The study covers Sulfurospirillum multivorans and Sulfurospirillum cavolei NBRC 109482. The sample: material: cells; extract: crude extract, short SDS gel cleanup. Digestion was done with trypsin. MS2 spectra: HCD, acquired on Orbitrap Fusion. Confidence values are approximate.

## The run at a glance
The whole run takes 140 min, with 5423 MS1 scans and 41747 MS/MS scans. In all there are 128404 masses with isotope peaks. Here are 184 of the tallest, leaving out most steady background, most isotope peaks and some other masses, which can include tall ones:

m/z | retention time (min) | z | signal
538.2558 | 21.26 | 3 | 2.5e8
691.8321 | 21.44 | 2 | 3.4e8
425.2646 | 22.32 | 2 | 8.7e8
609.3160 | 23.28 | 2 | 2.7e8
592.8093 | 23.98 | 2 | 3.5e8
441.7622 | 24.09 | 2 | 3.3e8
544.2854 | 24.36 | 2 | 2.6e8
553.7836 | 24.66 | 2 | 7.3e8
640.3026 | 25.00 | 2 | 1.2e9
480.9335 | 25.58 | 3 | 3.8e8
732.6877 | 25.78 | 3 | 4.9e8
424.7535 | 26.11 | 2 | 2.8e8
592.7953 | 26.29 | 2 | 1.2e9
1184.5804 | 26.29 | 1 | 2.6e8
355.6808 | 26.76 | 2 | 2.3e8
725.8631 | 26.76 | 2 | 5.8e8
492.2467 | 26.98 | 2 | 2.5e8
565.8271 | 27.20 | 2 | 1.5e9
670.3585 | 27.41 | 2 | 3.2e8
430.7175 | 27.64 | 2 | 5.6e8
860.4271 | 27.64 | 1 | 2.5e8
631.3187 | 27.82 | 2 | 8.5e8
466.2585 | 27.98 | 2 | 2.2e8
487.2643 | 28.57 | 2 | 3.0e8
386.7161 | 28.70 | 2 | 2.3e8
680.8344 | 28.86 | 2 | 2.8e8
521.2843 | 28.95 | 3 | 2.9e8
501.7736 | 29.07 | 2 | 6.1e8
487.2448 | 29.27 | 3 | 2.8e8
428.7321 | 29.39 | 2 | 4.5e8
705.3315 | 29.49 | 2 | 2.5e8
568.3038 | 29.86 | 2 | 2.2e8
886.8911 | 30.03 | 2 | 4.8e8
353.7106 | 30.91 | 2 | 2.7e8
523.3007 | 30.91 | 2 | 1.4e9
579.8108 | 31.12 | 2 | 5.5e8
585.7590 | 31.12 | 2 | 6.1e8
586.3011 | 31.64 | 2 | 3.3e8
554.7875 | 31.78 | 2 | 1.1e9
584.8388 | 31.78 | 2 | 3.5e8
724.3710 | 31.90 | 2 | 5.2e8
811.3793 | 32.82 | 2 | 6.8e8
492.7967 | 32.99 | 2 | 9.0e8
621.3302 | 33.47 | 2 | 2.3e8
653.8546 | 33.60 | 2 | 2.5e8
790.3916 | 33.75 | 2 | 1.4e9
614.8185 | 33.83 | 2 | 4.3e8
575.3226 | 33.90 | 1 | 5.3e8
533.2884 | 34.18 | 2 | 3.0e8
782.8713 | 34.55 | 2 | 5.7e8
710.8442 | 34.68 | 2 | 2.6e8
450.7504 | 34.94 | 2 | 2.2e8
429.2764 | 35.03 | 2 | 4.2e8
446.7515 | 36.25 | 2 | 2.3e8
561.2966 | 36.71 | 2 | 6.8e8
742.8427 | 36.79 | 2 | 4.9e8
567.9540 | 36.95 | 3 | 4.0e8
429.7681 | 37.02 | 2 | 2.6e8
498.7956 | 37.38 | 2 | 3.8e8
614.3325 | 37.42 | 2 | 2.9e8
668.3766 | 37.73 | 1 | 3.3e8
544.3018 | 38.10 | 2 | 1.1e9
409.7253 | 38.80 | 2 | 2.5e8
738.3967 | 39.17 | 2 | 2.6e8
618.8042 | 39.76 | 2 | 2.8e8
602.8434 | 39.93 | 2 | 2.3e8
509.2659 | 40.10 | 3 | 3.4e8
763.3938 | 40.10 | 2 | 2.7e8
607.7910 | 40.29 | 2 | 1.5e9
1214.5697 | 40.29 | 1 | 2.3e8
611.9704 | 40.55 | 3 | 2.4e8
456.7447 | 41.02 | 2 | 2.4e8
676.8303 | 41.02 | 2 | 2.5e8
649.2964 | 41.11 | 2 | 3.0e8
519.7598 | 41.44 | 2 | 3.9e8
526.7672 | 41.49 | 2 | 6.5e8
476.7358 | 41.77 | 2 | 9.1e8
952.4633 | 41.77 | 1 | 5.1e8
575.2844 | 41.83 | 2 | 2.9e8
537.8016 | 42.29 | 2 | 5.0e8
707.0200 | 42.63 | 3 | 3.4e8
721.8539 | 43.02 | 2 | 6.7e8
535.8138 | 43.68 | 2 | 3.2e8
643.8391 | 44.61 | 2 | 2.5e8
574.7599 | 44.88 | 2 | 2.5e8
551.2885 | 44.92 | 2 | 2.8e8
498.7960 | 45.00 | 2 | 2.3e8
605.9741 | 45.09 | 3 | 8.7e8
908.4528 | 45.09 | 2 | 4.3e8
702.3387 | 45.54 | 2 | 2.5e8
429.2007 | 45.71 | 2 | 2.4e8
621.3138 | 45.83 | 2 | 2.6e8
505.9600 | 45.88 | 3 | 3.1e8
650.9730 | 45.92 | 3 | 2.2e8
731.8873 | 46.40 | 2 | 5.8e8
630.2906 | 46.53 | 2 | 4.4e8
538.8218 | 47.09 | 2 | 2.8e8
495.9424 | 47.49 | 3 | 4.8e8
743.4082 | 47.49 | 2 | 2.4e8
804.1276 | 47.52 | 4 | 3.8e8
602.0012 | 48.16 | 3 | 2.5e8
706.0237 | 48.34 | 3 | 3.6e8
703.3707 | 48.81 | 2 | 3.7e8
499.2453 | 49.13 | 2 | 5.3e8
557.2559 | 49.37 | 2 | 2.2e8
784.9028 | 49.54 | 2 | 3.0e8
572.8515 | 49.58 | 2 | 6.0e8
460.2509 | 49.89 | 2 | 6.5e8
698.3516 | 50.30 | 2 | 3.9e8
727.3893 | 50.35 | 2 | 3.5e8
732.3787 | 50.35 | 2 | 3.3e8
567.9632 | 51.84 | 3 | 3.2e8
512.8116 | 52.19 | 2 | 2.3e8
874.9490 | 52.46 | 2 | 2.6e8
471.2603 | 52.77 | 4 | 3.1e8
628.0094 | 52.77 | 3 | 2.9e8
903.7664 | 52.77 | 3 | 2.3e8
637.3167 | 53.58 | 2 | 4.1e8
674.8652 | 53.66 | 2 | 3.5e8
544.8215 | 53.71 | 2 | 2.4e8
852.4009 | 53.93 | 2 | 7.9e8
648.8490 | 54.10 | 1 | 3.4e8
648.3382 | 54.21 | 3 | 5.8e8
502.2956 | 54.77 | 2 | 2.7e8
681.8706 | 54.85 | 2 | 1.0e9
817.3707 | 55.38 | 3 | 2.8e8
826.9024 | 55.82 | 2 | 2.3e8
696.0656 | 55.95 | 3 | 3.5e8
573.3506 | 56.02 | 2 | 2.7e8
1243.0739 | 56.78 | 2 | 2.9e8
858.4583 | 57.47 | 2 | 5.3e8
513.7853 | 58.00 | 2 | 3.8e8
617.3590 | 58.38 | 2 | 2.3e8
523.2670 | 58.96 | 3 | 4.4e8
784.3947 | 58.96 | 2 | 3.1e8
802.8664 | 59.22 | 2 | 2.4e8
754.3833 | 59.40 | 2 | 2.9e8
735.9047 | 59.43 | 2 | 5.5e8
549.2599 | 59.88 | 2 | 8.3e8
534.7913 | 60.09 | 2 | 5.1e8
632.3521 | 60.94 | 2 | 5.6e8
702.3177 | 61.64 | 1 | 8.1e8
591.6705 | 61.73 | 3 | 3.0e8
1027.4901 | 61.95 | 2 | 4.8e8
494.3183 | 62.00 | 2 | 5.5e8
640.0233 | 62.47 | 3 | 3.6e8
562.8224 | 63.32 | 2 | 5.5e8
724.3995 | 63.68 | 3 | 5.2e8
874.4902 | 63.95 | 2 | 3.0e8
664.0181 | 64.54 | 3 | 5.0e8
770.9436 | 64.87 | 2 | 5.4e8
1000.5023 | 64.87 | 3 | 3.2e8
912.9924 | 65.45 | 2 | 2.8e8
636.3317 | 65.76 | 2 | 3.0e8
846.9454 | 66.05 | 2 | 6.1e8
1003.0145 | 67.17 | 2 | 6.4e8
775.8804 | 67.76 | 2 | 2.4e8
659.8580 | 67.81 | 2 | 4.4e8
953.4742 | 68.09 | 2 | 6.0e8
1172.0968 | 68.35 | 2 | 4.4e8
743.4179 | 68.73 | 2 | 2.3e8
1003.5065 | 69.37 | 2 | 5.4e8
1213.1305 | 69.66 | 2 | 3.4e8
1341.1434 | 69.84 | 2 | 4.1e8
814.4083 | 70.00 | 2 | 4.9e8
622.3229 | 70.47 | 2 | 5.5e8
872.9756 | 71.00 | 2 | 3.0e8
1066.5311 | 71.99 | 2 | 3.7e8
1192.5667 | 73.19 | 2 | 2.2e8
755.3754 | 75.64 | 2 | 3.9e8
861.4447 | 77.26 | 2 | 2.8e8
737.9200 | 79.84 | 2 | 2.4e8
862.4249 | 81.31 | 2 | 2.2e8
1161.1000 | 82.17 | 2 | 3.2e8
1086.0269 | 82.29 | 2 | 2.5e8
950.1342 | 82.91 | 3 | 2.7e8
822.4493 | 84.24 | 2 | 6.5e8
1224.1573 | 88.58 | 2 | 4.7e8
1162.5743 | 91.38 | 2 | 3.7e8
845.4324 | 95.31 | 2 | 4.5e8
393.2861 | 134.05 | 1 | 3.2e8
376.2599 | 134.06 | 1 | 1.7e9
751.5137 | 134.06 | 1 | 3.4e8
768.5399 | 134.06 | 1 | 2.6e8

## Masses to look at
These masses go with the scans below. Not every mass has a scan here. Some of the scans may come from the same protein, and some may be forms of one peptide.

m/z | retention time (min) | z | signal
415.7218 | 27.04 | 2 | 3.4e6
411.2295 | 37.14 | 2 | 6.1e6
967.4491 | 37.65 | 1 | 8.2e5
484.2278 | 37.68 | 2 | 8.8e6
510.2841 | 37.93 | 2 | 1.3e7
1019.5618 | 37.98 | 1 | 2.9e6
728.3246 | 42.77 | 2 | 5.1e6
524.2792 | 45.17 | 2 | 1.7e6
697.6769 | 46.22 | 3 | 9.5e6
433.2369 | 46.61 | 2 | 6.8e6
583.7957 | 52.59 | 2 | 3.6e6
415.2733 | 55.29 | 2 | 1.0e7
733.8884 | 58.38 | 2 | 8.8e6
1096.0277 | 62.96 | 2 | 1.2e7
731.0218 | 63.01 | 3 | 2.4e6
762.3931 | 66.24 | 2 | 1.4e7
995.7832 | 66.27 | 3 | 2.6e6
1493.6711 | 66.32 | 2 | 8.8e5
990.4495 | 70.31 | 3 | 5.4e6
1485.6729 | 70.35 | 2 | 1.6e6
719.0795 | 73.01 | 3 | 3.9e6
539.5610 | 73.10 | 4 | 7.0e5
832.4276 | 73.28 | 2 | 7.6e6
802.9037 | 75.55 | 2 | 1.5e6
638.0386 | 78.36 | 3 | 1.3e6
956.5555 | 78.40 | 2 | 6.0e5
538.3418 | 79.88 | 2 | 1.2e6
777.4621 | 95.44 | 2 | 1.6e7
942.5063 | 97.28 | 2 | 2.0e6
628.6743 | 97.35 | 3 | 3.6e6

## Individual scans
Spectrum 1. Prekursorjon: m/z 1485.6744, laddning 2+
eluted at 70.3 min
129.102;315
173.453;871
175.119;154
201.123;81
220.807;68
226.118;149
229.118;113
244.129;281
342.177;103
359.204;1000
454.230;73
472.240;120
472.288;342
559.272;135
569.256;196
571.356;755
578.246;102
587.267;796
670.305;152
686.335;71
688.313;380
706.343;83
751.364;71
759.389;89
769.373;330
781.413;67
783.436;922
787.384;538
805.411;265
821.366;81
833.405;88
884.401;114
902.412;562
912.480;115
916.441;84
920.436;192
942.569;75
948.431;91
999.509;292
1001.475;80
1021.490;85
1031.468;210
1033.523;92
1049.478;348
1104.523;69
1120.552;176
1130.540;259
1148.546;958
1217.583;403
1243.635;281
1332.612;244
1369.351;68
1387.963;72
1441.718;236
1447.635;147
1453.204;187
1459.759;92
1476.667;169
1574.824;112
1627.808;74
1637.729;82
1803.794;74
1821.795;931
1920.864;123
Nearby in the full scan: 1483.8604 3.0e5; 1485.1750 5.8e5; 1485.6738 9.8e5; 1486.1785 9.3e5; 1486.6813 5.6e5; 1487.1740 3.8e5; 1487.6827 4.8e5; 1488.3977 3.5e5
Peak assignments:
175.119	y1
201.123	a2
229.118	b2
244.129	int(DK)
342.177	y3-NH3
359.204	y3
454.230	b4-H2O
472.240	b4
472.288	y4
559.272	a5
569.256	b5-H2O
571.356	y5
587.267	b5
670.305	b6-H2O
688.313	b6
759.389	a7
769.373	b7-H2O
783.436	y7
787.384	b7
884.401	b8-H2O
902.412	b8
912.480	y8
999.509	y9
1021.490	a9
1031.468	b9-H2O
1049.478	b9
1120.552	a10
1148.546	b10
1217.583	y11
1332.612	y12
1447.635	y13
1476.667	precursor-NH3(2+)
1637.729	b14
1803.794	y16-H2O
1821.795	y16
1920.864	y17
Rank 1: DLDKDTVDFVPNYDDSMSEPDVLPSR via the M+1 peak
Posterior probability: 0.99
From: DNA gyrase subunit A (gyrA, A0AA86AJH5)

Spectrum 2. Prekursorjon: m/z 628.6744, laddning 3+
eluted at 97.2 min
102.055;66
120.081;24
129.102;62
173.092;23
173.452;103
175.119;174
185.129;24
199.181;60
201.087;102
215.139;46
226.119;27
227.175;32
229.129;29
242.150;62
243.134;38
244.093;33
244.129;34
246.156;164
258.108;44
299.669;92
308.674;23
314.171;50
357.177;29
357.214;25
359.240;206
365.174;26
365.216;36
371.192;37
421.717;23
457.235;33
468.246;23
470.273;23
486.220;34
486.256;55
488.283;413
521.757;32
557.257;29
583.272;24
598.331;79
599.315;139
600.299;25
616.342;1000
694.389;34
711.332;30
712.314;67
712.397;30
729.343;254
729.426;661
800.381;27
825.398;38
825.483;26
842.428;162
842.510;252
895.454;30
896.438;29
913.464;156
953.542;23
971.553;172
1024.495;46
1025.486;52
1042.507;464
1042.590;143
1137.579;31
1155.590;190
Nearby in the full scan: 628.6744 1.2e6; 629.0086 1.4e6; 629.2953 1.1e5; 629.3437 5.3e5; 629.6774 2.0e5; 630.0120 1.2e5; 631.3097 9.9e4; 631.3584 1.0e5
Peak assignments:
102.055	imm E
173.092	int(AE-CO)
175.119	y1
185.129	int(LA)
199.181	int(LL-CO)
201.087	int(AE)
215.139	int(IE-CO)
226.119	b2-H2O
227.175	int(LL)
229.129	y2-NH3
242.150	int(LQ)
243.134	int(IE)
244.093	int(EN)
244.129	b2
246.156	y2
258.108	int(QE)
299.669	y5-H2O(2+)
308.674	y5(2+)
314.171	int(ELA)
357.177	int(IEN)
357.214	b3
359.240	y3
365.174	b6(2+)
365.216	y6(2+)
371.192	int(LQE)
421.717	b7(2+)
457.235	b8(2+)
468.246	b4-H2O
470.273	y4-H2O
486.220	int(IENE)
486.256	b4
488.283	y4
521.757	b9(2+)
583.272	b5-NH3
598.331	y5-H2O
599.315	y5-NH3
600.299	b5
616.342	y5
711.332	b6-H2O
712.314	b6-NH3
712.397	y6-NH3
729.343	b6
729.426	y6
825.398	b7-NH3
825.483	y7-NH3
842.428	b7
842.510	y7
895.454	b8-H2O
896.438	b8-NH3
913.464	b8
953.542	y8-H2O
971.553	y8
1024.495	b9-H2O
1025.486	b9-NH3
1042.507	b9
1042.590	y9
1137.579	b10-H2O
1155.590	b10
Rank 1: DKIENELAELLQEIAR
Posterior probability: 0.85
Other contenders: KDIENELAELLQEIAR (confidence 0.15)
Two adjacent residues could be the other way round.
From: DNA gyrase subunit A (gyrA, A0AA86AJH5)

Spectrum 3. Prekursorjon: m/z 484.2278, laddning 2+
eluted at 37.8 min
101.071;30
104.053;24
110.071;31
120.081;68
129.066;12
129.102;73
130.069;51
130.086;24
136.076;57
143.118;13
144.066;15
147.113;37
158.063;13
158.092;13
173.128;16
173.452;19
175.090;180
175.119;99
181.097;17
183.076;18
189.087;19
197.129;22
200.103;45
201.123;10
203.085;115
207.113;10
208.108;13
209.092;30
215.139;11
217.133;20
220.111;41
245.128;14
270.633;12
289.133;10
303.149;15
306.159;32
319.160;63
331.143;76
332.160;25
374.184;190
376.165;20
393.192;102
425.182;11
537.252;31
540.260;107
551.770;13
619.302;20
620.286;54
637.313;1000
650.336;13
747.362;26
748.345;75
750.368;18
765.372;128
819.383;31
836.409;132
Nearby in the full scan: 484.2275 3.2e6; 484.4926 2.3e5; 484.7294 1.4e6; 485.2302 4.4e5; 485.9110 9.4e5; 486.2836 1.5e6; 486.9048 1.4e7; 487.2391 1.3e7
Peak assignments:
101.071	imm Q
104.053	imm M
120.081	imm F
158.092	y1-NH3
175.090	a2
175.119	y1
200.103	int(AQ)
203.085	b2
217.133	int(PF-CO)
245.128	int(PF)
270.633	y4(2+)
289.133	y2-NH3
303.149	a3
306.159	y2
319.160	y5(2+)
331.143	b3
332.160	int(PFS)
374.184	y6-H2O(2+)
376.165	y3-NH3
393.192	y3
540.260	y4
619.302	y5-H2O
620.286	y5-NH3
637.313	y5
747.362	y6-H2O
748.345	y6-NH3
765.372	y6
819.383	y7-NH3
836.409	y7
Rank 1: MAQPFSMR
Posterior probability: 0.99
From: DNA gyrase subunit A (gyrA, A0AA86AJH5)

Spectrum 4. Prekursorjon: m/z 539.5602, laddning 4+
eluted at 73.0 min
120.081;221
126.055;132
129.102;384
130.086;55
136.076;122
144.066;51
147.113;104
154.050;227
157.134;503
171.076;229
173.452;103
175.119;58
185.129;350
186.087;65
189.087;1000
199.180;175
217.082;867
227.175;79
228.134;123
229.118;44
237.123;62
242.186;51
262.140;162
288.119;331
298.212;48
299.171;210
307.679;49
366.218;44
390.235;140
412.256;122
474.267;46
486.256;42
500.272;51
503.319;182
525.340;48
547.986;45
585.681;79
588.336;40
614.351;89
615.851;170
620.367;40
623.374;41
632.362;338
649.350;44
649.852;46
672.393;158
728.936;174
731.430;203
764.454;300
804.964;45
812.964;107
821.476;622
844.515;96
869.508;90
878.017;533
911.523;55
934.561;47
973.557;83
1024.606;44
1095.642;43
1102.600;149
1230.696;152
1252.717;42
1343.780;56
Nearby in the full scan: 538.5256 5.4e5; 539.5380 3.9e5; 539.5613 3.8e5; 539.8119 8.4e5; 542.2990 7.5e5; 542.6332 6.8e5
Peak assignments:
129.102	y1-H2O
130.086	y1-NH3
147.113	y1
157.134	int(AL-CO)
185.129	int(AL)
186.087	int(NA)
189.087	a2
199.180	int(LL-CO)
217.082	b2
227.175	int(LL)
228.134	int(LN)
229.118	int(VE)
242.186	int(IK)
262.140	y2
288.119	b3
298.212	int(ALL)
299.171	int(LNA)
307.679	y5-H2O(2+)
366.218	y6(2+)
390.235	y3
412.256	int(ALLN)
486.256	int(EIKD)
500.272	int(IKEE)
503.319	y4
547.986	y14(3+)
585.681	y15(3+)
614.351	y5-H2O
615.851	y10(2+)
623.374	y16(3+)
632.362	y5
672.393	y11(2+)
728.936	y12(2+)
731.430	y6
764.454	y13(2+)
812.964	y14-NH3(2+)
821.476	y14(2+)
844.515	y7
869.508	y15-NH3(2+)
878.017	y15(2+)
934.561	y16(2+)
973.557	y8
1102.600	y9
1230.696	y10
1343.780	y11
Rank 1: SEALLNALIKEELVEIKDK
Posterior probability: 0.99
From: DNA gyrase subunit A (gyrA, A0AA86AJH5)

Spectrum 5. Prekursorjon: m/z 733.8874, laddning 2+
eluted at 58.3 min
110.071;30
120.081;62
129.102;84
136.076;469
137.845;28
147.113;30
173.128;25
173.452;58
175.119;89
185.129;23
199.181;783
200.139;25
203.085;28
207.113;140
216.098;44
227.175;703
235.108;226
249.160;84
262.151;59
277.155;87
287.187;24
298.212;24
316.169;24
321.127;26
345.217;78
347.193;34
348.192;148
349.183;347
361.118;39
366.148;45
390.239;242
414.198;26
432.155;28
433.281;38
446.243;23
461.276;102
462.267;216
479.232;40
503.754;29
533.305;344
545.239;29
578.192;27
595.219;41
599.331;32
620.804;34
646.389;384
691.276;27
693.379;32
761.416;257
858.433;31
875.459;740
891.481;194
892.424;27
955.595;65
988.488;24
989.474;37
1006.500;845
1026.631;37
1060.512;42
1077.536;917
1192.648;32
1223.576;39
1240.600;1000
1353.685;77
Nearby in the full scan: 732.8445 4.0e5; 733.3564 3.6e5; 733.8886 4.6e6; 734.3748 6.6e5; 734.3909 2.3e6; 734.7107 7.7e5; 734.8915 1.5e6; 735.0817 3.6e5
Peak assignments:
136.076	imm Y
175.119	y1
185.129	int(LA)
199.181	a2
203.085	int(AM)
207.113	int(YA-CO)
227.175	b2
235.108	int(YA)
249.160	int(LY-CO)
262.151	y2
277.155	int(LY)
298.212	int(LAI)
348.192	int(LYA)
349.183	y3
361.118	int(MND)
366.148	int(YAM)
390.239	b3
414.198	int(NDLA)
432.155	int(AMND)
433.281	a4
461.276	b4
462.267	y4
479.232	int(LYAM)
503.754	y9(2+)
533.305	y5
620.804	y11(2+)
646.389	y6
761.416	y7
858.433	y8-NH3
875.459	y8
988.488	b9-NH3
989.474	y9-NH3
1006.500	y9
1060.512	y10-NH3
1077.536	y10
1223.576	y11-NH3
1240.600	y11
1353.685	y12
Rank 1: ILYAMNDLAISSR
Posterior probability: 0.99
From: DNA gyrase subunit A (gyrA, A0AA86AJH5)

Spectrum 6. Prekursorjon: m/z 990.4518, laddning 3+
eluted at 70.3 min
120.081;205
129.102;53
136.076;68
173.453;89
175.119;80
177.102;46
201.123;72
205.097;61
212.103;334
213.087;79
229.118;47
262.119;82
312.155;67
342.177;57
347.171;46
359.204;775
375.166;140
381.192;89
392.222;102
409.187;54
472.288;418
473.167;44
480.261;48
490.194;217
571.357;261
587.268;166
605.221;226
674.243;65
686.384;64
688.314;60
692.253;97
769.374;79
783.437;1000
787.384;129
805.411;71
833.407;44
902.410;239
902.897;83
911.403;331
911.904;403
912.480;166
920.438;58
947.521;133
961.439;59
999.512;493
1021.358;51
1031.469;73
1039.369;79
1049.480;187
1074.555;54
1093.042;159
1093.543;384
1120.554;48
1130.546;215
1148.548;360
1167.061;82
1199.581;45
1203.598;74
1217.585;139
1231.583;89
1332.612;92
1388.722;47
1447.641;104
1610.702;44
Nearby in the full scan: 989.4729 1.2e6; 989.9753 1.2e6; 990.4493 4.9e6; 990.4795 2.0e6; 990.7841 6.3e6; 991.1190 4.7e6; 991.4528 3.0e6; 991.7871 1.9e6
Peak assignments:
120.081	imm F
136.076	imm Y
175.119	y1
201.123	a2
212.103	int(PN)
213.087	int(PD)
229.118	b2
312.155	int(PDV)
342.177	y3-NH3
359.204	y3
375.166	int(PNY)
392.222	y7(2+)
472.288	y4
490.194	int(PNYD)
571.357	y5
587.268	b5
605.221	int(PNYDD)
686.384	y6
688.314	b6
692.253	int(PNYDDS)
769.374	b7-H2O
783.437	y7
787.384	b7
902.410	b8
902.897	y16-NH3(2+)
911.403	y16(2+)
911.904	y16(2+) iso1
912.480	y8
999.512	y9
1031.469	b9-H2O
1049.480	b9
1120.554	a10
1130.546	y10
1148.548	b10
1199.581	y11-H2O
1217.585	y11
1332.612	y12
1447.641	y13
1610.702	y14
Rank 1: DLDKDTVDFVPNYDDSMSEPDVLPSR
Posterior probability: 0.99
From: DNA gyrase subunit A (gyrA, A0AA86AJH5)

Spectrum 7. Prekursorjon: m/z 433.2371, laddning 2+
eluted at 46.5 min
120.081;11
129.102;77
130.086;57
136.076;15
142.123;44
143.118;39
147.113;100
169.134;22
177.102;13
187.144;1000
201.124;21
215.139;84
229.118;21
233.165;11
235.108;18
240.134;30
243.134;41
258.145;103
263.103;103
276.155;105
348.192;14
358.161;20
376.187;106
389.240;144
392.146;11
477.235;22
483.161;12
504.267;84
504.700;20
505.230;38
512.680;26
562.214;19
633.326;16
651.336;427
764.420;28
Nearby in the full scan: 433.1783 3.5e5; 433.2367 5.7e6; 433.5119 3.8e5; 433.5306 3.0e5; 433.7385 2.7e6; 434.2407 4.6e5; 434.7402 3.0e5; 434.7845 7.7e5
Peak assignments:
120.081	imm F
129.102	y1-H2O
130.086	y1-NH3
147.113	y1
187.144	a2
201.124	int(DL-CO)
215.139	b2
229.118	int(DL)
235.108	int(FD-CO)
243.134	int(LE)
258.145	y2-H2O
263.103	int(FD)
276.155	y2
358.161	int(DLE)
376.187	int(IFD)
389.240	y3
477.235	b4
504.267	y4
505.230	int(FDLE)
633.326	y5-H2O
651.336	y5
764.420	y6
Rank 1: TIFDLEK
Posterior probability: 0.99
From: DNA gyrase subunit A (gyrA, A0AA86AJH5)

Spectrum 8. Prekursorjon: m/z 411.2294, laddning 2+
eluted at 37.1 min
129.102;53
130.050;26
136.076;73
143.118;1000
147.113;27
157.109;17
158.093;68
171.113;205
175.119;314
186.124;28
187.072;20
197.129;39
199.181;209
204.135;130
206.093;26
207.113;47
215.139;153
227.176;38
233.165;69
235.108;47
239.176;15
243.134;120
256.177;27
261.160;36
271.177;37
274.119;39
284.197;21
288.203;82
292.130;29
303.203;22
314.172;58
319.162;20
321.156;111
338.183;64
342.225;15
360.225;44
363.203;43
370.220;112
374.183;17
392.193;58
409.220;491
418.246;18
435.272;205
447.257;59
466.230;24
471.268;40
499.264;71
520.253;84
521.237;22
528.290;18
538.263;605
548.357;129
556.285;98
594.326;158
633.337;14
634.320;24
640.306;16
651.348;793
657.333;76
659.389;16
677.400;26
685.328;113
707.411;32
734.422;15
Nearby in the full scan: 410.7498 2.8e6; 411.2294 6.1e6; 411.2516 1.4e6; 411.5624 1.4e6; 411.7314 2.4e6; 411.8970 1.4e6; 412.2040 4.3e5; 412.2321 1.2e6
Peak assignments:
136.076	imm Y
143.118	a2
157.109	y1-H2O
158.093	y1-NH3
171.113	b2
175.119	y1
199.181	int(II-CO)
207.113	int(AY-CO)
215.139	int(IE-CO)
227.176	int(II)
235.108	int(AY)
243.134	int(IE)
284.197	b3
314.172	int(IEA)
321.156	y2-NH3
338.183	y2
392.193	y3-NH3
409.220	y3
520.253	y4-H2O
521.237	y4-NH3
538.263	y4
633.337	y5-H2O
634.320	y5-NH3
651.348	y5
Rank 1: GIIEAYR
Posterior probability: 0.50
Other contenders: GILEAYR (confidence 0.50)
I/L variants: identical fragment masses.
From: DNA gyrase subunit A (gyrA, A0AA86AJH5)
Probably mixed in: RVNEGELFIR, charge 3, m/z 411.56; its peaks: b2 256.177, y2 288.203, b3 370.220, y3 435.272, b4 499.264, y4 548.357, b5 556.285, y5 677.400, b6 685.328, y6 734.422

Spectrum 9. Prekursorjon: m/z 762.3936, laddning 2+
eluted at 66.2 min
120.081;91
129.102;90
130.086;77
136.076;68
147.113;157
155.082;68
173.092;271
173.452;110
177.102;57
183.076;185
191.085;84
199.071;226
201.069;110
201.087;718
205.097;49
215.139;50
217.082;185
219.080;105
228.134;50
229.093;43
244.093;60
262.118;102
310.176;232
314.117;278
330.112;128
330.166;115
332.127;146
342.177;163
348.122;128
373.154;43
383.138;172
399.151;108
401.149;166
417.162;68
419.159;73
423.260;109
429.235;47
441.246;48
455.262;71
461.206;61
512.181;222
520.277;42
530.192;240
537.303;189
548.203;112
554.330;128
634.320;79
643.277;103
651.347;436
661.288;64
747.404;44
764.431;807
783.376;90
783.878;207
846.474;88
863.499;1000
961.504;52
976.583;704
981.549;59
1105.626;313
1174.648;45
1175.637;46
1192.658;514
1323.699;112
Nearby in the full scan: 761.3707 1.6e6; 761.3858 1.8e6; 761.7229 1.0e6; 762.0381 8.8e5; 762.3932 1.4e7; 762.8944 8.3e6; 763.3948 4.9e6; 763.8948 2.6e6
Peak assignments:
129.102	y1-H2O
130.086	y1-NH3
136.076	imm Y
147.113	y1
173.092	a2
183.076	b2-H2O
191.085	int(MS-CO)
199.071	int(SE-H2O)
201.069	int(MS-H2O)
201.087	b2
217.082	int(SE)
219.080	int(MS)
228.134	int(LN)
229.093	int(NN)
310.176	y2
314.117	b3-H2O
330.112	int(MSE-H2O)
330.166	int(SEI)
332.127	b3
342.177	int(LNN)
348.122	int(MSE)
401.149	b4-H2O
419.159	b4
423.260	y3
429.235	int(SEIV)
441.246	int(VLNN)
455.262	int(LNNL)
461.206	int(MSEI)
520.277	y4-NH3
530.192	b5-H2O
537.303	y4
548.203	b5
634.320	y5-NH3
643.277	b6-H2O
651.347	y5
661.288	b6
747.404	y6-NH3
764.431	y6
846.474	y7-NH3
863.499	y7
976.583	y8
1105.626	y9
1174.648	y10-H2O
1175.637	y10-NH3
1192.658	y10
1323.699	y11
Rank 1: EAMSEIVLNNLYK
Posterior probability: 0.99
From: DNA gyrase subunit A (gyrA, A0AA86AJH5)

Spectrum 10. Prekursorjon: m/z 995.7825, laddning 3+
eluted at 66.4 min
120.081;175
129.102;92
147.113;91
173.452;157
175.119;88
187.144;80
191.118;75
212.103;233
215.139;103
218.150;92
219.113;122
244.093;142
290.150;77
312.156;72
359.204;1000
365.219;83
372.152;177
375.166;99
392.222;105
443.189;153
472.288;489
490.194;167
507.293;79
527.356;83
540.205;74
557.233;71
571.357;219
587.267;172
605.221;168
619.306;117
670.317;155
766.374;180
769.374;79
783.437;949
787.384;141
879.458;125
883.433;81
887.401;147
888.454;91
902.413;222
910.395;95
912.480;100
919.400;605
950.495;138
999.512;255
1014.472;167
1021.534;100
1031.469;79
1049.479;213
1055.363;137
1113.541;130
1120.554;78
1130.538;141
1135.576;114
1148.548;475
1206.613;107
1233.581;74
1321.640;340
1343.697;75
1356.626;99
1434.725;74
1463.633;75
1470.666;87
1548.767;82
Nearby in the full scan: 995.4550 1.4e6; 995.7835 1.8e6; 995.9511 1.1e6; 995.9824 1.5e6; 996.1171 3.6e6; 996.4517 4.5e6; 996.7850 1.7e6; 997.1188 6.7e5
Against scan 6, the neutral mass is about 15.99 Da heavier. The peaks in common include scan 6's y1, y3, y4, y5, y7, y7(2+), y8 and y9. Moved by the same mass, divided by the ion's charge: scan 6's y11 to 1233.581, y13 to 1463.633, y16(2+) to 919.400.
Peak assignments:
120.081	imm F
175.119	y1
212.103	int(PN)
312.156	int(PDV)
359.204	y3
375.166	int(PNY)
392.222	y7(2+)
472.288	y4
490.194	int(PNYD)
571.357	y5
587.267	b5
605.221	int(PNYDD)
769.374	b7-H2O
783.437	y7
787.384	b7
887.401	y16-CH4SO(2+)
902.413	b8
910.395	y16-H2O(2+)
912.480	y8
919.400	y16(2+)
999.512	y9
1031.469	b9-H2O
1049.479	b9
1120.554	a10
1130.538	b10-H2O
1148.548	b10
1233.581	y11
1463.633	y13
Rank 1: DLDKDTVDFVPNYDDSM(+15.99)SEPDVLPSR
Posterior probability: 0.99
From: DNA gyrase subunit A (gyrA, A0AA86AJH5)

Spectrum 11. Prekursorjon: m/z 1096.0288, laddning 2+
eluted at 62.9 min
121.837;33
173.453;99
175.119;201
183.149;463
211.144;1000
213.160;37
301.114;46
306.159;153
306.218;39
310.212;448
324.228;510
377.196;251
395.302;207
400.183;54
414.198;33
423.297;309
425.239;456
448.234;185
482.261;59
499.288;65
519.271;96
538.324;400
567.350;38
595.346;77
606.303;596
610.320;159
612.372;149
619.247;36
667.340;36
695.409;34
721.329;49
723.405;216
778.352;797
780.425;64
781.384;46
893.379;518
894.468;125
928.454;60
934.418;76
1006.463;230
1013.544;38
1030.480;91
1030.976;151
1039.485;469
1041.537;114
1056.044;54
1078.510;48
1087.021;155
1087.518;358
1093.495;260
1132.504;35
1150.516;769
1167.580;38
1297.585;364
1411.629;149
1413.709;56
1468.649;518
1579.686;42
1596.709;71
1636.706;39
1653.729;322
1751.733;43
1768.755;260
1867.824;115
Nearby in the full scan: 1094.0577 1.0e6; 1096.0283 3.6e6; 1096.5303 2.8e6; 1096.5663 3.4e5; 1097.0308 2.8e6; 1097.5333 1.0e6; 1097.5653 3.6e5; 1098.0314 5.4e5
Peak assignments:
175.119	y1
183.149	a2
211.144	b2
213.160	int(IV)
301.114	int(DGQ)
306.159	y2
306.218	b3-H2O
310.212	int(PIV)
324.228	b3
377.196	y3
395.302	a4
400.183	int(VDGQ)
423.297	b4
425.239	int(PIVD)
448.234	y4
482.261	int(PIVDG)
519.271	y5
538.324	b5
567.350	a6
595.346	b6
606.303	y6
610.320	int(PIVDGQ)
695.409	a7
721.329	y7
723.405	b7
778.352	y8
780.425	b8
893.379	y9
894.468	b9
934.418	y19(2+)
1006.463	y10
1013.544	a10
1030.480	y21-H2O(2+)
1030.976	y21-NH3(2+)
1039.485	y21(2+)
1041.537	b10
1087.021	precursor-H2O(2+)
1087.518	precursor-NH3(2+)
1093.495	y11
1132.504	y12-H2O
1150.516	y12
1167.580	b12-H2O
1297.585	y13
1411.629	y14
1413.709	b14
1468.649	y15
1579.686	y16-NH3
1596.709	y16
1636.706	y17-NH3
1653.729	y17
1751.733	y18-NH3
1768.755	y18
1867.824	y19
Rank 1: IPIVDGQGNFGSIDGDSAAAMR
Posterior probability: 0.99
From: DNA gyrase subunit A (gyrA, A0AA86AJH5)

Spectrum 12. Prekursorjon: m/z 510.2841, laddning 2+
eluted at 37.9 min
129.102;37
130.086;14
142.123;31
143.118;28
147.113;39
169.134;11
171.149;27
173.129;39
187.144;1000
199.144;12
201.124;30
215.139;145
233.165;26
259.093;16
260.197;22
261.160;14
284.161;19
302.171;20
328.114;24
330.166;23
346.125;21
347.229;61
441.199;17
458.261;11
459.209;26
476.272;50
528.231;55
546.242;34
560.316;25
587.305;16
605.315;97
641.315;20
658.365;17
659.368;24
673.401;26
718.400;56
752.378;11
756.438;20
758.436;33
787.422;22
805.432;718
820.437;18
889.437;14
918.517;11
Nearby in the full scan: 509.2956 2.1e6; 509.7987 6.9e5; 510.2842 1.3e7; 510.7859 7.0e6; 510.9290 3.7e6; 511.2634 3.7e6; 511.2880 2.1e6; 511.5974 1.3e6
Peak assignments:
129.102	y1-H2O
130.086	y1-NH3
147.113	y1
173.129	int(IS-CO)
187.144	a2
201.124	int(IS)
215.139	b2
259.093	int(EE)
260.197	y2
284.161	b3-H2O
302.171	b3
328.114	int(EES-H2O)
330.166	int(SIE)
346.125	int(EES)
347.229	y3
458.261	y4-H2O
459.209	int(SIEE)
476.272	y4
587.305	y5-H2O
605.315	y5
718.400	y6
787.422	y7-H2O
805.432	y7
918.517	y8
Rank 1: TISIEESIK
Posterior probability: 0.99
From: DNA gyrase subunit A (gyrA, A0AA86AJH5)

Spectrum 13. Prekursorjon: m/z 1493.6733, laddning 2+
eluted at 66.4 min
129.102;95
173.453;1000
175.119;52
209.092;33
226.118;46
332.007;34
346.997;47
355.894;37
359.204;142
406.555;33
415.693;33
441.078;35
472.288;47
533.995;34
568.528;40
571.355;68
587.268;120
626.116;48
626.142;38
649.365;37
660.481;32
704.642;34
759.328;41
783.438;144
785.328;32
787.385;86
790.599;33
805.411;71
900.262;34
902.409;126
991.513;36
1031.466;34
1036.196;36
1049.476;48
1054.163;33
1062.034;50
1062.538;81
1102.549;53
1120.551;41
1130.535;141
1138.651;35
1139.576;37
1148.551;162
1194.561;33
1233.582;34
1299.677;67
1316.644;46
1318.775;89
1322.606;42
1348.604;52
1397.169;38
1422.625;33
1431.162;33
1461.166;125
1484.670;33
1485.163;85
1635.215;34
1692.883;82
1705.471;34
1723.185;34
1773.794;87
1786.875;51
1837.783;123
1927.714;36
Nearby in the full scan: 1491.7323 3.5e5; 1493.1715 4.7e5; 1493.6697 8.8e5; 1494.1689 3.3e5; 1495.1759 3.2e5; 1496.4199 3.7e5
Peak assignments:
175.119	y1
359.204	y3
472.288	y4
571.355	y5
587.268	b5
783.438	y7
787.385	b7
902.409	b8
1031.466	b9-H2O
1049.476	b9
1120.551	a10
1130.535	b10-H2O
1148.551	b10
1233.582	y11
1348.604	y12
1461.166	precursor-CH4SO(2+)
1773.794	y16-CH4SO
1837.783	y16
Rank 1: DLDKDTVDFVPNYDDSM(+15.99)SEPDVLPSR via the M+1 peak
Posterior probability: 0.90
From: DNA gyrase subunit A (gyrA, A0AA86AJH5)

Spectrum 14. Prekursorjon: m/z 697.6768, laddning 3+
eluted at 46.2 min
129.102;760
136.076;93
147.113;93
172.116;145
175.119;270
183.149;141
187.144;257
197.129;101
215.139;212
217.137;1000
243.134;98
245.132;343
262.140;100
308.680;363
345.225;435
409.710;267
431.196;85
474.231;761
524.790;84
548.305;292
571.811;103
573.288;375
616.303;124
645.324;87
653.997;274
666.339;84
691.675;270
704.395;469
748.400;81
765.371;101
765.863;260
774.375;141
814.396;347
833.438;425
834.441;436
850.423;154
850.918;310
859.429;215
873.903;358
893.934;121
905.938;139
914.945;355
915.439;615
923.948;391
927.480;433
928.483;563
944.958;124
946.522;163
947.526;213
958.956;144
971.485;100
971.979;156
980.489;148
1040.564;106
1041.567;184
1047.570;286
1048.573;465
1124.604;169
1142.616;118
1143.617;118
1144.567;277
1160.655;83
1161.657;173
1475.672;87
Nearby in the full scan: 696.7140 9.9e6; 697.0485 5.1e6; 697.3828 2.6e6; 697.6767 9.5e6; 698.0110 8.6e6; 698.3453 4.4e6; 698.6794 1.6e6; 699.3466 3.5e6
Peak assignments:
175.119	y1
215.139	int(IE-CO)
217.137	a2
243.134	int(IE)
245.132	b2
308.680	y5(2+)
345.225	y3
409.710	y7(2+)
431.196	b4
474.231	y8(2+)
573.288	y15(3+)
616.303	y16(3+)
653.997	y17(3+)
666.339	y11(2+)
691.675	precursor-H2O(3+)
765.371	y13-H2O(2+)
765.863	y13-NH3(2+)
774.375	y13(2+)
850.423	y15-H2O(2+)
850.918	y15-NH3(2+)
859.429	y15(2+)
873.903	b15(2+)
914.945	y16-H2O(2+)
915.439	y16-NH3(2+)
923.948	y16(2+)
958.956	b17(2+)
971.485	y17-H2O(2+)
971.979	y17-NH3(2+)
980.489	y17(2+)
1144.567	b10
1475.672	b13
Rank 1: MIEGISEIRDESDRDGIR
Posterior probability: 0.50
Other contenders: MLEGISEIRDESDRDGIR (confidence 0.50)
I/L variants: identical fragment masses.
From: DNA gyrase subunit A (gyrA, A0AA86AJH5)
Probably mixed in: KIVDNDEIITIEGVGTKDK, charge 3, m/z 696.38; its peaks: y1 147.113, y2 262.140, y5 548.305, y7 704.395, b7 814.396, y8 833.438, b8 927.480, y9 946.522, b9 1040.564, y10 1047.570, y11 1160.655

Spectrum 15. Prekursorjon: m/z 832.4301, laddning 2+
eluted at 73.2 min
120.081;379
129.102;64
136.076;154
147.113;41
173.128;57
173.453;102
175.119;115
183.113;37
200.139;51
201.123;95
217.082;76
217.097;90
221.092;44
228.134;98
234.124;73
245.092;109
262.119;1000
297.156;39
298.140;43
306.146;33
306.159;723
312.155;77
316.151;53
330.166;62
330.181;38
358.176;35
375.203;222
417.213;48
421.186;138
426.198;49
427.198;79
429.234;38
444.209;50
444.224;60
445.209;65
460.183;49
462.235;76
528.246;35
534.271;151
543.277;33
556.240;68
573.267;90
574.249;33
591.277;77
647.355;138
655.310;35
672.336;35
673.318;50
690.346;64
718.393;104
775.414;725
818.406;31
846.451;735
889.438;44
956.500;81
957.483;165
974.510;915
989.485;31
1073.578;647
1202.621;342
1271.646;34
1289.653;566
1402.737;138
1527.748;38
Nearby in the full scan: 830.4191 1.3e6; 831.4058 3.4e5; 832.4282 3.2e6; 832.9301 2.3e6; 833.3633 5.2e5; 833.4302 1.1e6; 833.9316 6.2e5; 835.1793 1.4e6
Peak assignments:
120.081	imm F
173.128	int(LS-CO)
175.119	y1
183.113	int(LS-H2O)
200.139	int(NL-CO)
201.123	int(LS)
217.082	int(SE)
228.134	int(NL)
234.124	a2
245.092	b2-NH3
262.119	b2
298.140	int(SEV-H2O)
306.159	y2
312.155	int(LSE-H2O)
316.151	int(SEV)
330.166	int(LSE)
358.176	b3-NH3
375.203	b3
421.186	y3
429.234	int(LSEV)
444.209	int(NLSE)
444.224	b4-H2O
445.209	b4-NH3
462.235	b4
534.271	y4
573.267	b5-H2O
574.249	b5-NH3
591.277	b5
647.355	y5
672.336	b6-H2O
673.318	b6-NH3
690.346	b6
718.393	y6
775.414	y7
818.406	b7
846.451	y8
889.438	b8
956.500	y9-H2O
957.483	y9-NH3
974.510	y9
1073.578	y10
1202.621	y11
1271.646	y12-H2O
1289.653	y12
1402.737	y13
Rank 1: FNLSEVQAGAILDMR
Posterior probability: 0.99
From: DNA gyrase subunit A (gyrA, A0AA86AJH5)

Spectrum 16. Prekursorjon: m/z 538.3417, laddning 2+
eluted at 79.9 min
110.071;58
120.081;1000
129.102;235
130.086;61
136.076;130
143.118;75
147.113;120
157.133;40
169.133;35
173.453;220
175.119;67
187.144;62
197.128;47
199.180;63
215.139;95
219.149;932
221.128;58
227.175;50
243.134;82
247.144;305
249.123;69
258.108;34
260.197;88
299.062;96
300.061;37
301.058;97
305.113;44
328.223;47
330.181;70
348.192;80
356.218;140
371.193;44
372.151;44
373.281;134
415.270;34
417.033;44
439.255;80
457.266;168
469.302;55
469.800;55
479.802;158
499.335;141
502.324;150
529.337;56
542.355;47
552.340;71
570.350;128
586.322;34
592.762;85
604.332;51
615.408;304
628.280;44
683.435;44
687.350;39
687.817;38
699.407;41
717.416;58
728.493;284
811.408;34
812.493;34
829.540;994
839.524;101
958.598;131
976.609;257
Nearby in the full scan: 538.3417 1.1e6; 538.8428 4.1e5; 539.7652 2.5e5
Peak assignments:
120.081	imm F
129.102	y1-H2O
130.086	y1-NH3
147.113	y1
187.144	int(TL-CO)
197.128	int(TL-H2O)
199.180	int(LI-CO)
215.139	int(TL)
219.149	a2
221.128	int(FT-CO)
227.175	int(LI)
243.134	int(IE)
247.144	b2
249.123	int(FT)
260.197	y2
328.223	int(TLI)
330.181	b3-H2O
348.192	b3
356.218	int(LIE)
373.281	y3
415.270	y7(2+)
457.266	int(TLIE)
469.302	int(LIEL)
479.802	y8-H2O(2+)
502.324	y4
529.337	precursor-H2O(2+)
615.408	y5
728.493	y6
829.540	y7
958.598	y8-H2O
976.609	y8
Rank 1: VFTLIELLK
Posterior probability: 0.99
From: DNA gyrase subunit A (gyrA, A0AA86AJH5)

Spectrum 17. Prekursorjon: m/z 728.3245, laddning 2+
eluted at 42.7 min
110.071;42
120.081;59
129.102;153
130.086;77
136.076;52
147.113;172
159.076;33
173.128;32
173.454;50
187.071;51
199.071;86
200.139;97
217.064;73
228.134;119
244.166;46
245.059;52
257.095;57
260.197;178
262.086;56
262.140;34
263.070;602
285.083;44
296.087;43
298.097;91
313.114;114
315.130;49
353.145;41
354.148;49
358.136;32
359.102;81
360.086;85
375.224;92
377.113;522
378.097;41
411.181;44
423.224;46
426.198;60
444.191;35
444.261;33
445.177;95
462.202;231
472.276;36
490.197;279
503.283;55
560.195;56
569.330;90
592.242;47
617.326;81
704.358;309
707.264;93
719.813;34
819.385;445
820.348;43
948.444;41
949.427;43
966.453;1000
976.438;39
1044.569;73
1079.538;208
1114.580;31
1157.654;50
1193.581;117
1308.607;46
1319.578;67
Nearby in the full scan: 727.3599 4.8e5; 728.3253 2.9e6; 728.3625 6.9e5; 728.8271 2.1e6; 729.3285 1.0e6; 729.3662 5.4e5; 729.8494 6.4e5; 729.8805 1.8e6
Peak assignments:
120.081	imm F
129.102	y1-H2O
130.086	y1-NH3
147.113	y1
199.071	b2-CH4SO
200.139	int(NI-CO)
228.134	int(NI)
245.059	b2-H2O
260.197	y2
263.070	b2
313.114	b3-CH4SO
358.136	int(NQD)
359.102	b3-H2O
360.086	b3-NH3
375.224	y3
377.113	b3
426.198	b4-CH4SO
462.202	a4
490.197	b4
503.283	y4
617.326	y5
704.358	y6
719.813	precursor-NH3(2+)
819.385	y7
948.444	y8-H2O
949.427	y8-NH3
966.453	y8
1079.538	y9
1193.581	y10
1308.607	y11
Rank 1: M(+15.99)DNIFDSNQDIK
Posterior probability: 0.99
From: DNA gyrase subunit A (gyrA, A0AA86AJH5)

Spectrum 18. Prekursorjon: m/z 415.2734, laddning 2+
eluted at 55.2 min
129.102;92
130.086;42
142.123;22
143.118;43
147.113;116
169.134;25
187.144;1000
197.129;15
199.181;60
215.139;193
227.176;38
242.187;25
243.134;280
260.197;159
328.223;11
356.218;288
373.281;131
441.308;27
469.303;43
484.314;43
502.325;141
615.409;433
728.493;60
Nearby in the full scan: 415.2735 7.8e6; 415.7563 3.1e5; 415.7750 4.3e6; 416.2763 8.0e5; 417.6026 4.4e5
Peak assignments:
129.102	y1-H2O
130.086	y1-NH3
147.113	y1
187.144	a2
197.129	b2-H2O
199.181	int(LI-CO)
215.139	b2
227.176	int(LI)
242.187	y2-H2O
243.134	int(IE)
260.197	y2
328.223	b3
356.218	int(LIE)
373.281	y3
469.303	int(LIEL)
484.314	y4-H2O
502.325	y4
615.409	y5
728.493	y6
Rank 1: TLIELLK
Posterior probability: 0.50
Other contenders: TIIELLK (confidence 0.50)
I/L variants: identical fragment masses.
From: DNA gyrase subunit A (gyrA, A0AA86AJH5)

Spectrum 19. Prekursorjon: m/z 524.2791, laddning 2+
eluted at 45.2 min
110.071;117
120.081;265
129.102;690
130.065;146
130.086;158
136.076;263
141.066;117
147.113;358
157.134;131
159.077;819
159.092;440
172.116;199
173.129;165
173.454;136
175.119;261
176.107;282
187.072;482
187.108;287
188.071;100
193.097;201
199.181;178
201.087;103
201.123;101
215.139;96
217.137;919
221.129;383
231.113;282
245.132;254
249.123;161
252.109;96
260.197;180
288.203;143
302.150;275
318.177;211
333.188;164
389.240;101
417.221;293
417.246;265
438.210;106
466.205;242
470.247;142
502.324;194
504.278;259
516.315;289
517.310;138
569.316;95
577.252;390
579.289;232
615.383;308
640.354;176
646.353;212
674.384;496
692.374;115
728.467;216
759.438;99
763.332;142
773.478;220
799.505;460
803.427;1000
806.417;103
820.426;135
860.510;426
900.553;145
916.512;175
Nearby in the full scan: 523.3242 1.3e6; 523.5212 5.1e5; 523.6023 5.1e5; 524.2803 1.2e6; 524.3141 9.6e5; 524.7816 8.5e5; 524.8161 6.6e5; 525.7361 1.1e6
Peak assignments:
175.119	y1
217.137	a2
245.132	b2
288.203	y2
417.246	y3
504.278	y4
674.384	y6
803.427	y7
916.512	y8
Rank 1: MIEGISEIR
Posterior probability: 0.50
Other contenders: MLEGISEIR (confidence 0.50)
I/L variants: identical fragment masses.
From: DNA gyrase subunit A (gyrA, A0AA86AJH5)
Probably mixed in: DASGTIIELK, charge 2, m/z 523.79; its peaks: y1 147.113, b2 187.072, y2 260.197, y3 389.240, y4 502.324, y7 773.478, y8 860.510

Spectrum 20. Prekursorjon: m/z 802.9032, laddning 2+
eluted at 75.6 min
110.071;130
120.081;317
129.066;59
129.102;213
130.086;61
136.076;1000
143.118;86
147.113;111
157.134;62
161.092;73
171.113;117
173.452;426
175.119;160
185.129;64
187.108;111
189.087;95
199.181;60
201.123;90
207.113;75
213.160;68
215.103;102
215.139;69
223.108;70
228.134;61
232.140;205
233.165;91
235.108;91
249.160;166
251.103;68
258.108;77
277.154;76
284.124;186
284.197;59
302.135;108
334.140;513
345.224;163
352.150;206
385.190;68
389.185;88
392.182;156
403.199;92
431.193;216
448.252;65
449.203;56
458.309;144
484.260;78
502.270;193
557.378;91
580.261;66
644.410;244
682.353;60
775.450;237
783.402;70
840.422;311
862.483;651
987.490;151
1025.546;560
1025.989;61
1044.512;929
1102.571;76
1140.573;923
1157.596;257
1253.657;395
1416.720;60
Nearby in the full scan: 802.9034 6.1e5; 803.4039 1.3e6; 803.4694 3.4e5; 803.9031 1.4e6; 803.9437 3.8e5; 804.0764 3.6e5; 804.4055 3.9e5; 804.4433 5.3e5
Peak assignments:
136.076	imm Y
143.118	int(IG-CO)
161.092	a2
171.113	int(IG)
175.119	y1
187.108	int(SV)
189.087	b2
213.160	int(VI)
223.108	int(SY-CO)
232.140	y2
249.160	int(YL-CO)
251.103	int(SY)
277.154	int(YL)
284.197	int(IIG)
334.140	b3-H2O
345.224	y3
352.150	b3
392.182	int(YLD)
458.309	y4
557.378	y5
580.261	b5
644.410	y6
775.450	y7
862.483	y8
1025.546	y9
1140.573	y10
1253.657	y11
1416.720	y12
Rank 1: TSYLDYSMSVIIGR
Posterior probability: 0.99
From: DNA gyrase subunit A (gyrA, A0AA86AJH5)
Probably mixed in: DVSFIGFGTFSTATR, charge 2, m/z 803.40; its peaks: b2 215.103, b3 302.135, y4 448.252, b4 449.203, y6 682.353, y7 783.402, y8 840.422, y9 987.490, y10 1044.512, y11 1157.596

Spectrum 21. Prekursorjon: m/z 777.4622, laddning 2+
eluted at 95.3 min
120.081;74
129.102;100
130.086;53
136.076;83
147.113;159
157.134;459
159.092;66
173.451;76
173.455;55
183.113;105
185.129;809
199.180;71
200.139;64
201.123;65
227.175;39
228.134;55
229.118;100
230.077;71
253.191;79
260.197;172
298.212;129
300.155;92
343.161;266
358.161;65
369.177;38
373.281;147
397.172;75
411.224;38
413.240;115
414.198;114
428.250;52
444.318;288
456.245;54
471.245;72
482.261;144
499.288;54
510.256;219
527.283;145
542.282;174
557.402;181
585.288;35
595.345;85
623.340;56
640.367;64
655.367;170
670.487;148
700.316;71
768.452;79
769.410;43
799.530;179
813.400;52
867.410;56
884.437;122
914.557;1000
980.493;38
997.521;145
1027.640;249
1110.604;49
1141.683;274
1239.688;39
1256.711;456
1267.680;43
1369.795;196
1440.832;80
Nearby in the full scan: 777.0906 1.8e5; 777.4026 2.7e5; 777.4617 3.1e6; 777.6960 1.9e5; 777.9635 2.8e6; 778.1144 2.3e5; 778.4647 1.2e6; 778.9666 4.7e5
Peak assignments:
129.102	y1-H2O
130.086	y1-NH3
147.113	y1
157.134	a2
185.129	b2
199.180	int(II-CO)
200.139	int(NI-CO)
201.123	int(LD-CO)
227.175	int(II)
228.134	int(NI)
229.118	int(LD)
230.077	int(DN)
260.197	y2
298.212	b3
300.155	int(ALD)
343.161	int(LDN)
358.161	int(IDE)
373.281	y3
413.240	b4
414.198	int(ALDN)
444.318	y4
456.245	int(LDNI)
471.245	int(IDEI)
499.288	a5
510.256	b5-NH3
527.283	b5
557.402	y5
623.340	b6-NH3
640.367	b6
670.487	y6
768.452	precursor-H2O(2+)
799.530	y7
867.410	b8-NH3
884.437	b8
914.557	y8
980.493	b9-NH3
997.521	b9
1027.640	y9
1110.604	b10
1141.683	y10
1239.688	y11-NH3
1256.711	y11
1369.795	y12
1440.832	y13
Rank 1: IALDNIDEIIALIK
Posterior probability: 0.99
From: DNA gyrase subunit A (gyrA, A0AA86AJH5)

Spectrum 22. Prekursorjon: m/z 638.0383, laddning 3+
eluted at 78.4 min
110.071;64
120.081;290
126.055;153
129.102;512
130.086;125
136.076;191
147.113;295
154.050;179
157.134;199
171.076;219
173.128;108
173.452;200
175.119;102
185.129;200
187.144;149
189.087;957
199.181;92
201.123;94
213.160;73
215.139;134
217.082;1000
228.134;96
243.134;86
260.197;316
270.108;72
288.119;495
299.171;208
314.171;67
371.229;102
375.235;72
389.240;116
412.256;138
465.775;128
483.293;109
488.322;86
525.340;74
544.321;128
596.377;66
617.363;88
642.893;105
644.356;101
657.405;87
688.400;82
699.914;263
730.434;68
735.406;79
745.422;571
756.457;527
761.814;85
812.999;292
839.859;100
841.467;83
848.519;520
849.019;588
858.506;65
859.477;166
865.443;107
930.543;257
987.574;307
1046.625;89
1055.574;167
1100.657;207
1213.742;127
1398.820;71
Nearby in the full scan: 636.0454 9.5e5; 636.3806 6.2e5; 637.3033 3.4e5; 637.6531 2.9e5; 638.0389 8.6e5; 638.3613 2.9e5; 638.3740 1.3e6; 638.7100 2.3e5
Against scan 4, this peptide measures about 243.12 Da lighter. Shared peaks include that scan's b2, b3 and y1. Moved by the same mass: that scan's y4 to 260.197 (y2 here), y5 to 389.240 (y3 here), y8 to 730.434 (y6 here), y9 to 859.477 (y7 here), y10 to 987.574 (y8 here).
Peak assignments:
129.102	y1-H2O
130.086	y1-NH3
147.113	y1
157.134	int(AL-CO)
185.129	int(AL)
189.087	a2
213.160	int(LV)
215.139	int(EL-CO)
217.082	b2
228.134	int(LN)
243.134	int(EL)
260.197	y2
270.108	b3-H2O
288.119	b3
299.171	int(LNA)
314.171	int(EAL)
371.229	y3-H2O
389.240	y3
412.256	int(ALLN)
642.893	y11(2+)
699.914	y12(2+)
730.434	y6
756.457	y13(2+)
812.999	y14(2+)
841.467	y7-H2O
848.519	y15(2+)
849.019	y15(2+) iso1
859.477	y7
987.574	y8
1100.657	y9
1213.742	y10
1398.820	y12
Rank 1: SEALLNALIKEELVEIK
Posterior probability: 0.99
From: DNA gyrase subunit A (gyrA, A0AA86AJH5)

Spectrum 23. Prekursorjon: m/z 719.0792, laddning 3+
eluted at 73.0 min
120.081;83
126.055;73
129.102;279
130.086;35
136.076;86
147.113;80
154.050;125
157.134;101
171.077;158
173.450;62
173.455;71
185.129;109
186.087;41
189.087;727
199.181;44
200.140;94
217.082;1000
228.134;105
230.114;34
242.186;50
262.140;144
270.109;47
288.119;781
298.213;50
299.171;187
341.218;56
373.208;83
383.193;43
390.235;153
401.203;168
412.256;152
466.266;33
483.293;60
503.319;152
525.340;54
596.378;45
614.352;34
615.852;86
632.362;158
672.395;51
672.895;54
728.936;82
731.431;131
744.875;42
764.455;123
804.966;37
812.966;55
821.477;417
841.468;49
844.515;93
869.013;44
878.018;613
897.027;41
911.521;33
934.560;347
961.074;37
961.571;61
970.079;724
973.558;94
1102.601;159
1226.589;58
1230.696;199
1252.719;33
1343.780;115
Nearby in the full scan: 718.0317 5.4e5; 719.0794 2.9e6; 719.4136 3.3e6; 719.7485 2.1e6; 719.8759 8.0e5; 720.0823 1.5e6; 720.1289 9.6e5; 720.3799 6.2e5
The same neutral mass as scan 4, at another charge and at about the same time. Recurring here: that scan's y10(2+), y11, y11(2+), y12(2+), y13(2+), y14(2+), y15(2+) and y16(2+).
Peak assignments:
129.102	y1-H2O
130.086	y1-NH3
147.113	y1
157.134	int(AL-CO)
185.129	int(AL)
186.087	int(NA)
189.087	a2
200.140	int(LN-CO)
217.082	b2
228.134	int(LN)
242.186	int(IK)
262.140	y2
270.109	b3-H2O
288.119	b3
298.213	int(ALL)
299.171	int(LNA)
341.218	int(LLN)
373.208	y3-NH3
383.193	b4-H2O
390.235	y3
401.203	b4
412.256	int(ALLN)
503.319	y4
614.352	y5-H2O
615.852	y10(2+)
632.362	y5
672.395	y11(2+)
672.895	y11(2+) iso1
728.936	y12(2+)
731.431	y6
764.455	y13(2+)
812.966	y14-NH3(2+)
821.477	y14(2+)
844.515	y7
869.013	y15-H2O(2+)
878.018	y15(2+)
934.560	y16(2+)
961.074	y17-H2O(2+)
961.571	y17-NH3(2+)
970.079	y17(2+)
973.558	y8
1102.601	y9
1230.696	y10
1343.780	y11
Rank 1: SEALLNALIKEELVEIKDK
Posterior probability: 0.99
From: DNA gyrase subunit A (gyrA, A0AA86AJH5)

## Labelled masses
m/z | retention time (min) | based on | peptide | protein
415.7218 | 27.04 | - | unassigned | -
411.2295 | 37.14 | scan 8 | GIIEAYR (I or L uncertain) | gyrA
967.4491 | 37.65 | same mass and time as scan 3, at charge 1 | MAQPFSMR | gyrA
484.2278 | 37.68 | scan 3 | MAQPFSMR | gyrA
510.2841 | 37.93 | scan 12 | TISIEESIK | gyrA
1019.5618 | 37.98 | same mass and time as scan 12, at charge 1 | TISIEESIK | gyrA
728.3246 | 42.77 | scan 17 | M(+15.99)DNIFDSNQDIK | gyrA
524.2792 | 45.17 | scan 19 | MIEGISEIR (I or L uncertain) | gyrA
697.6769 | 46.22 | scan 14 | MIEGISEIRDESDRDGIR (I or L uncertain) | gyrA
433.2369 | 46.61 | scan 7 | TIFDLEK | gyrA
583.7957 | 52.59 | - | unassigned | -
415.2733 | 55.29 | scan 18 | TLIELLK (I or L uncertain) | gyrA
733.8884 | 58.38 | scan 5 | ILYAMNDLAISSR | gyrA
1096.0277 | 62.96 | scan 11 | IPIVDGQGNFGSIDGDSAAAMR | gyrA
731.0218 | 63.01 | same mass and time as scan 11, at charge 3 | IPIVDGQGNFGSIDGDSAAAMR | gyrA
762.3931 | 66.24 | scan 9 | EAMSEIVLNNLYK | gyrA
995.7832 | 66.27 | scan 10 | DLDKDTVDFVPNYDDSM(+15.99)SEPDVLPSR | gyrA
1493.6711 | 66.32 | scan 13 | DLDKDTVDFVPNYDDSM(+15.99)SEPDVLPSR via the M+1 peak | gyrA
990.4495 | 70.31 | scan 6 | DLDKDTVDFVPNYDDSMSEPDVLPSR | gyrA
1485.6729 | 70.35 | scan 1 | DLDKDTVDFVPNYDDSMSEPDVLPSR via the M+1 peak | gyrA
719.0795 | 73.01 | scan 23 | SEALLNALIKEELVEIKDK | gyrA
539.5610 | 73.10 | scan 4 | SEALLNALIKEELVEIKDK | gyrA
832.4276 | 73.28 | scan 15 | FNLSEVQAGAILDMR | gyrA
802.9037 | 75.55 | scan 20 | TSYLDYSMSVIIGR | gyrA
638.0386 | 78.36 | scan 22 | SEALLNALIKEELVEIK | gyrA
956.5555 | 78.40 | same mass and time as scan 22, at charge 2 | SEALLNALIKEELVEIK | gyrA
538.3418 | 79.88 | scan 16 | VFTLIELLK | gyrA
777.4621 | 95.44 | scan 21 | IALDNIDEIIALIK | gyrA
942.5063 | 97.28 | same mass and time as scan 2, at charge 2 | DKIENELAELLQEIAR | gyrA
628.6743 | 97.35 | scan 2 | DKIENELAELLQEIAR | gyrA

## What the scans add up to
- Scans 1, 2, 3, 4, 5, 6, 7, 8, 9, 10, 11, 12, 13, 14, 15, 16, 17, 18, 19, 20, 21, 22 and 23: 19 peptides of DNA gyrase subunit A (gyrA, A0AA86AJH5). These scans cover residues 1-35, 51-63, 95-124, 140-165, 231-237, 286-303, 311-323, 345-353, 367-373, 386-399, 415-429, 439-454 and 461-479 of its 842 residues.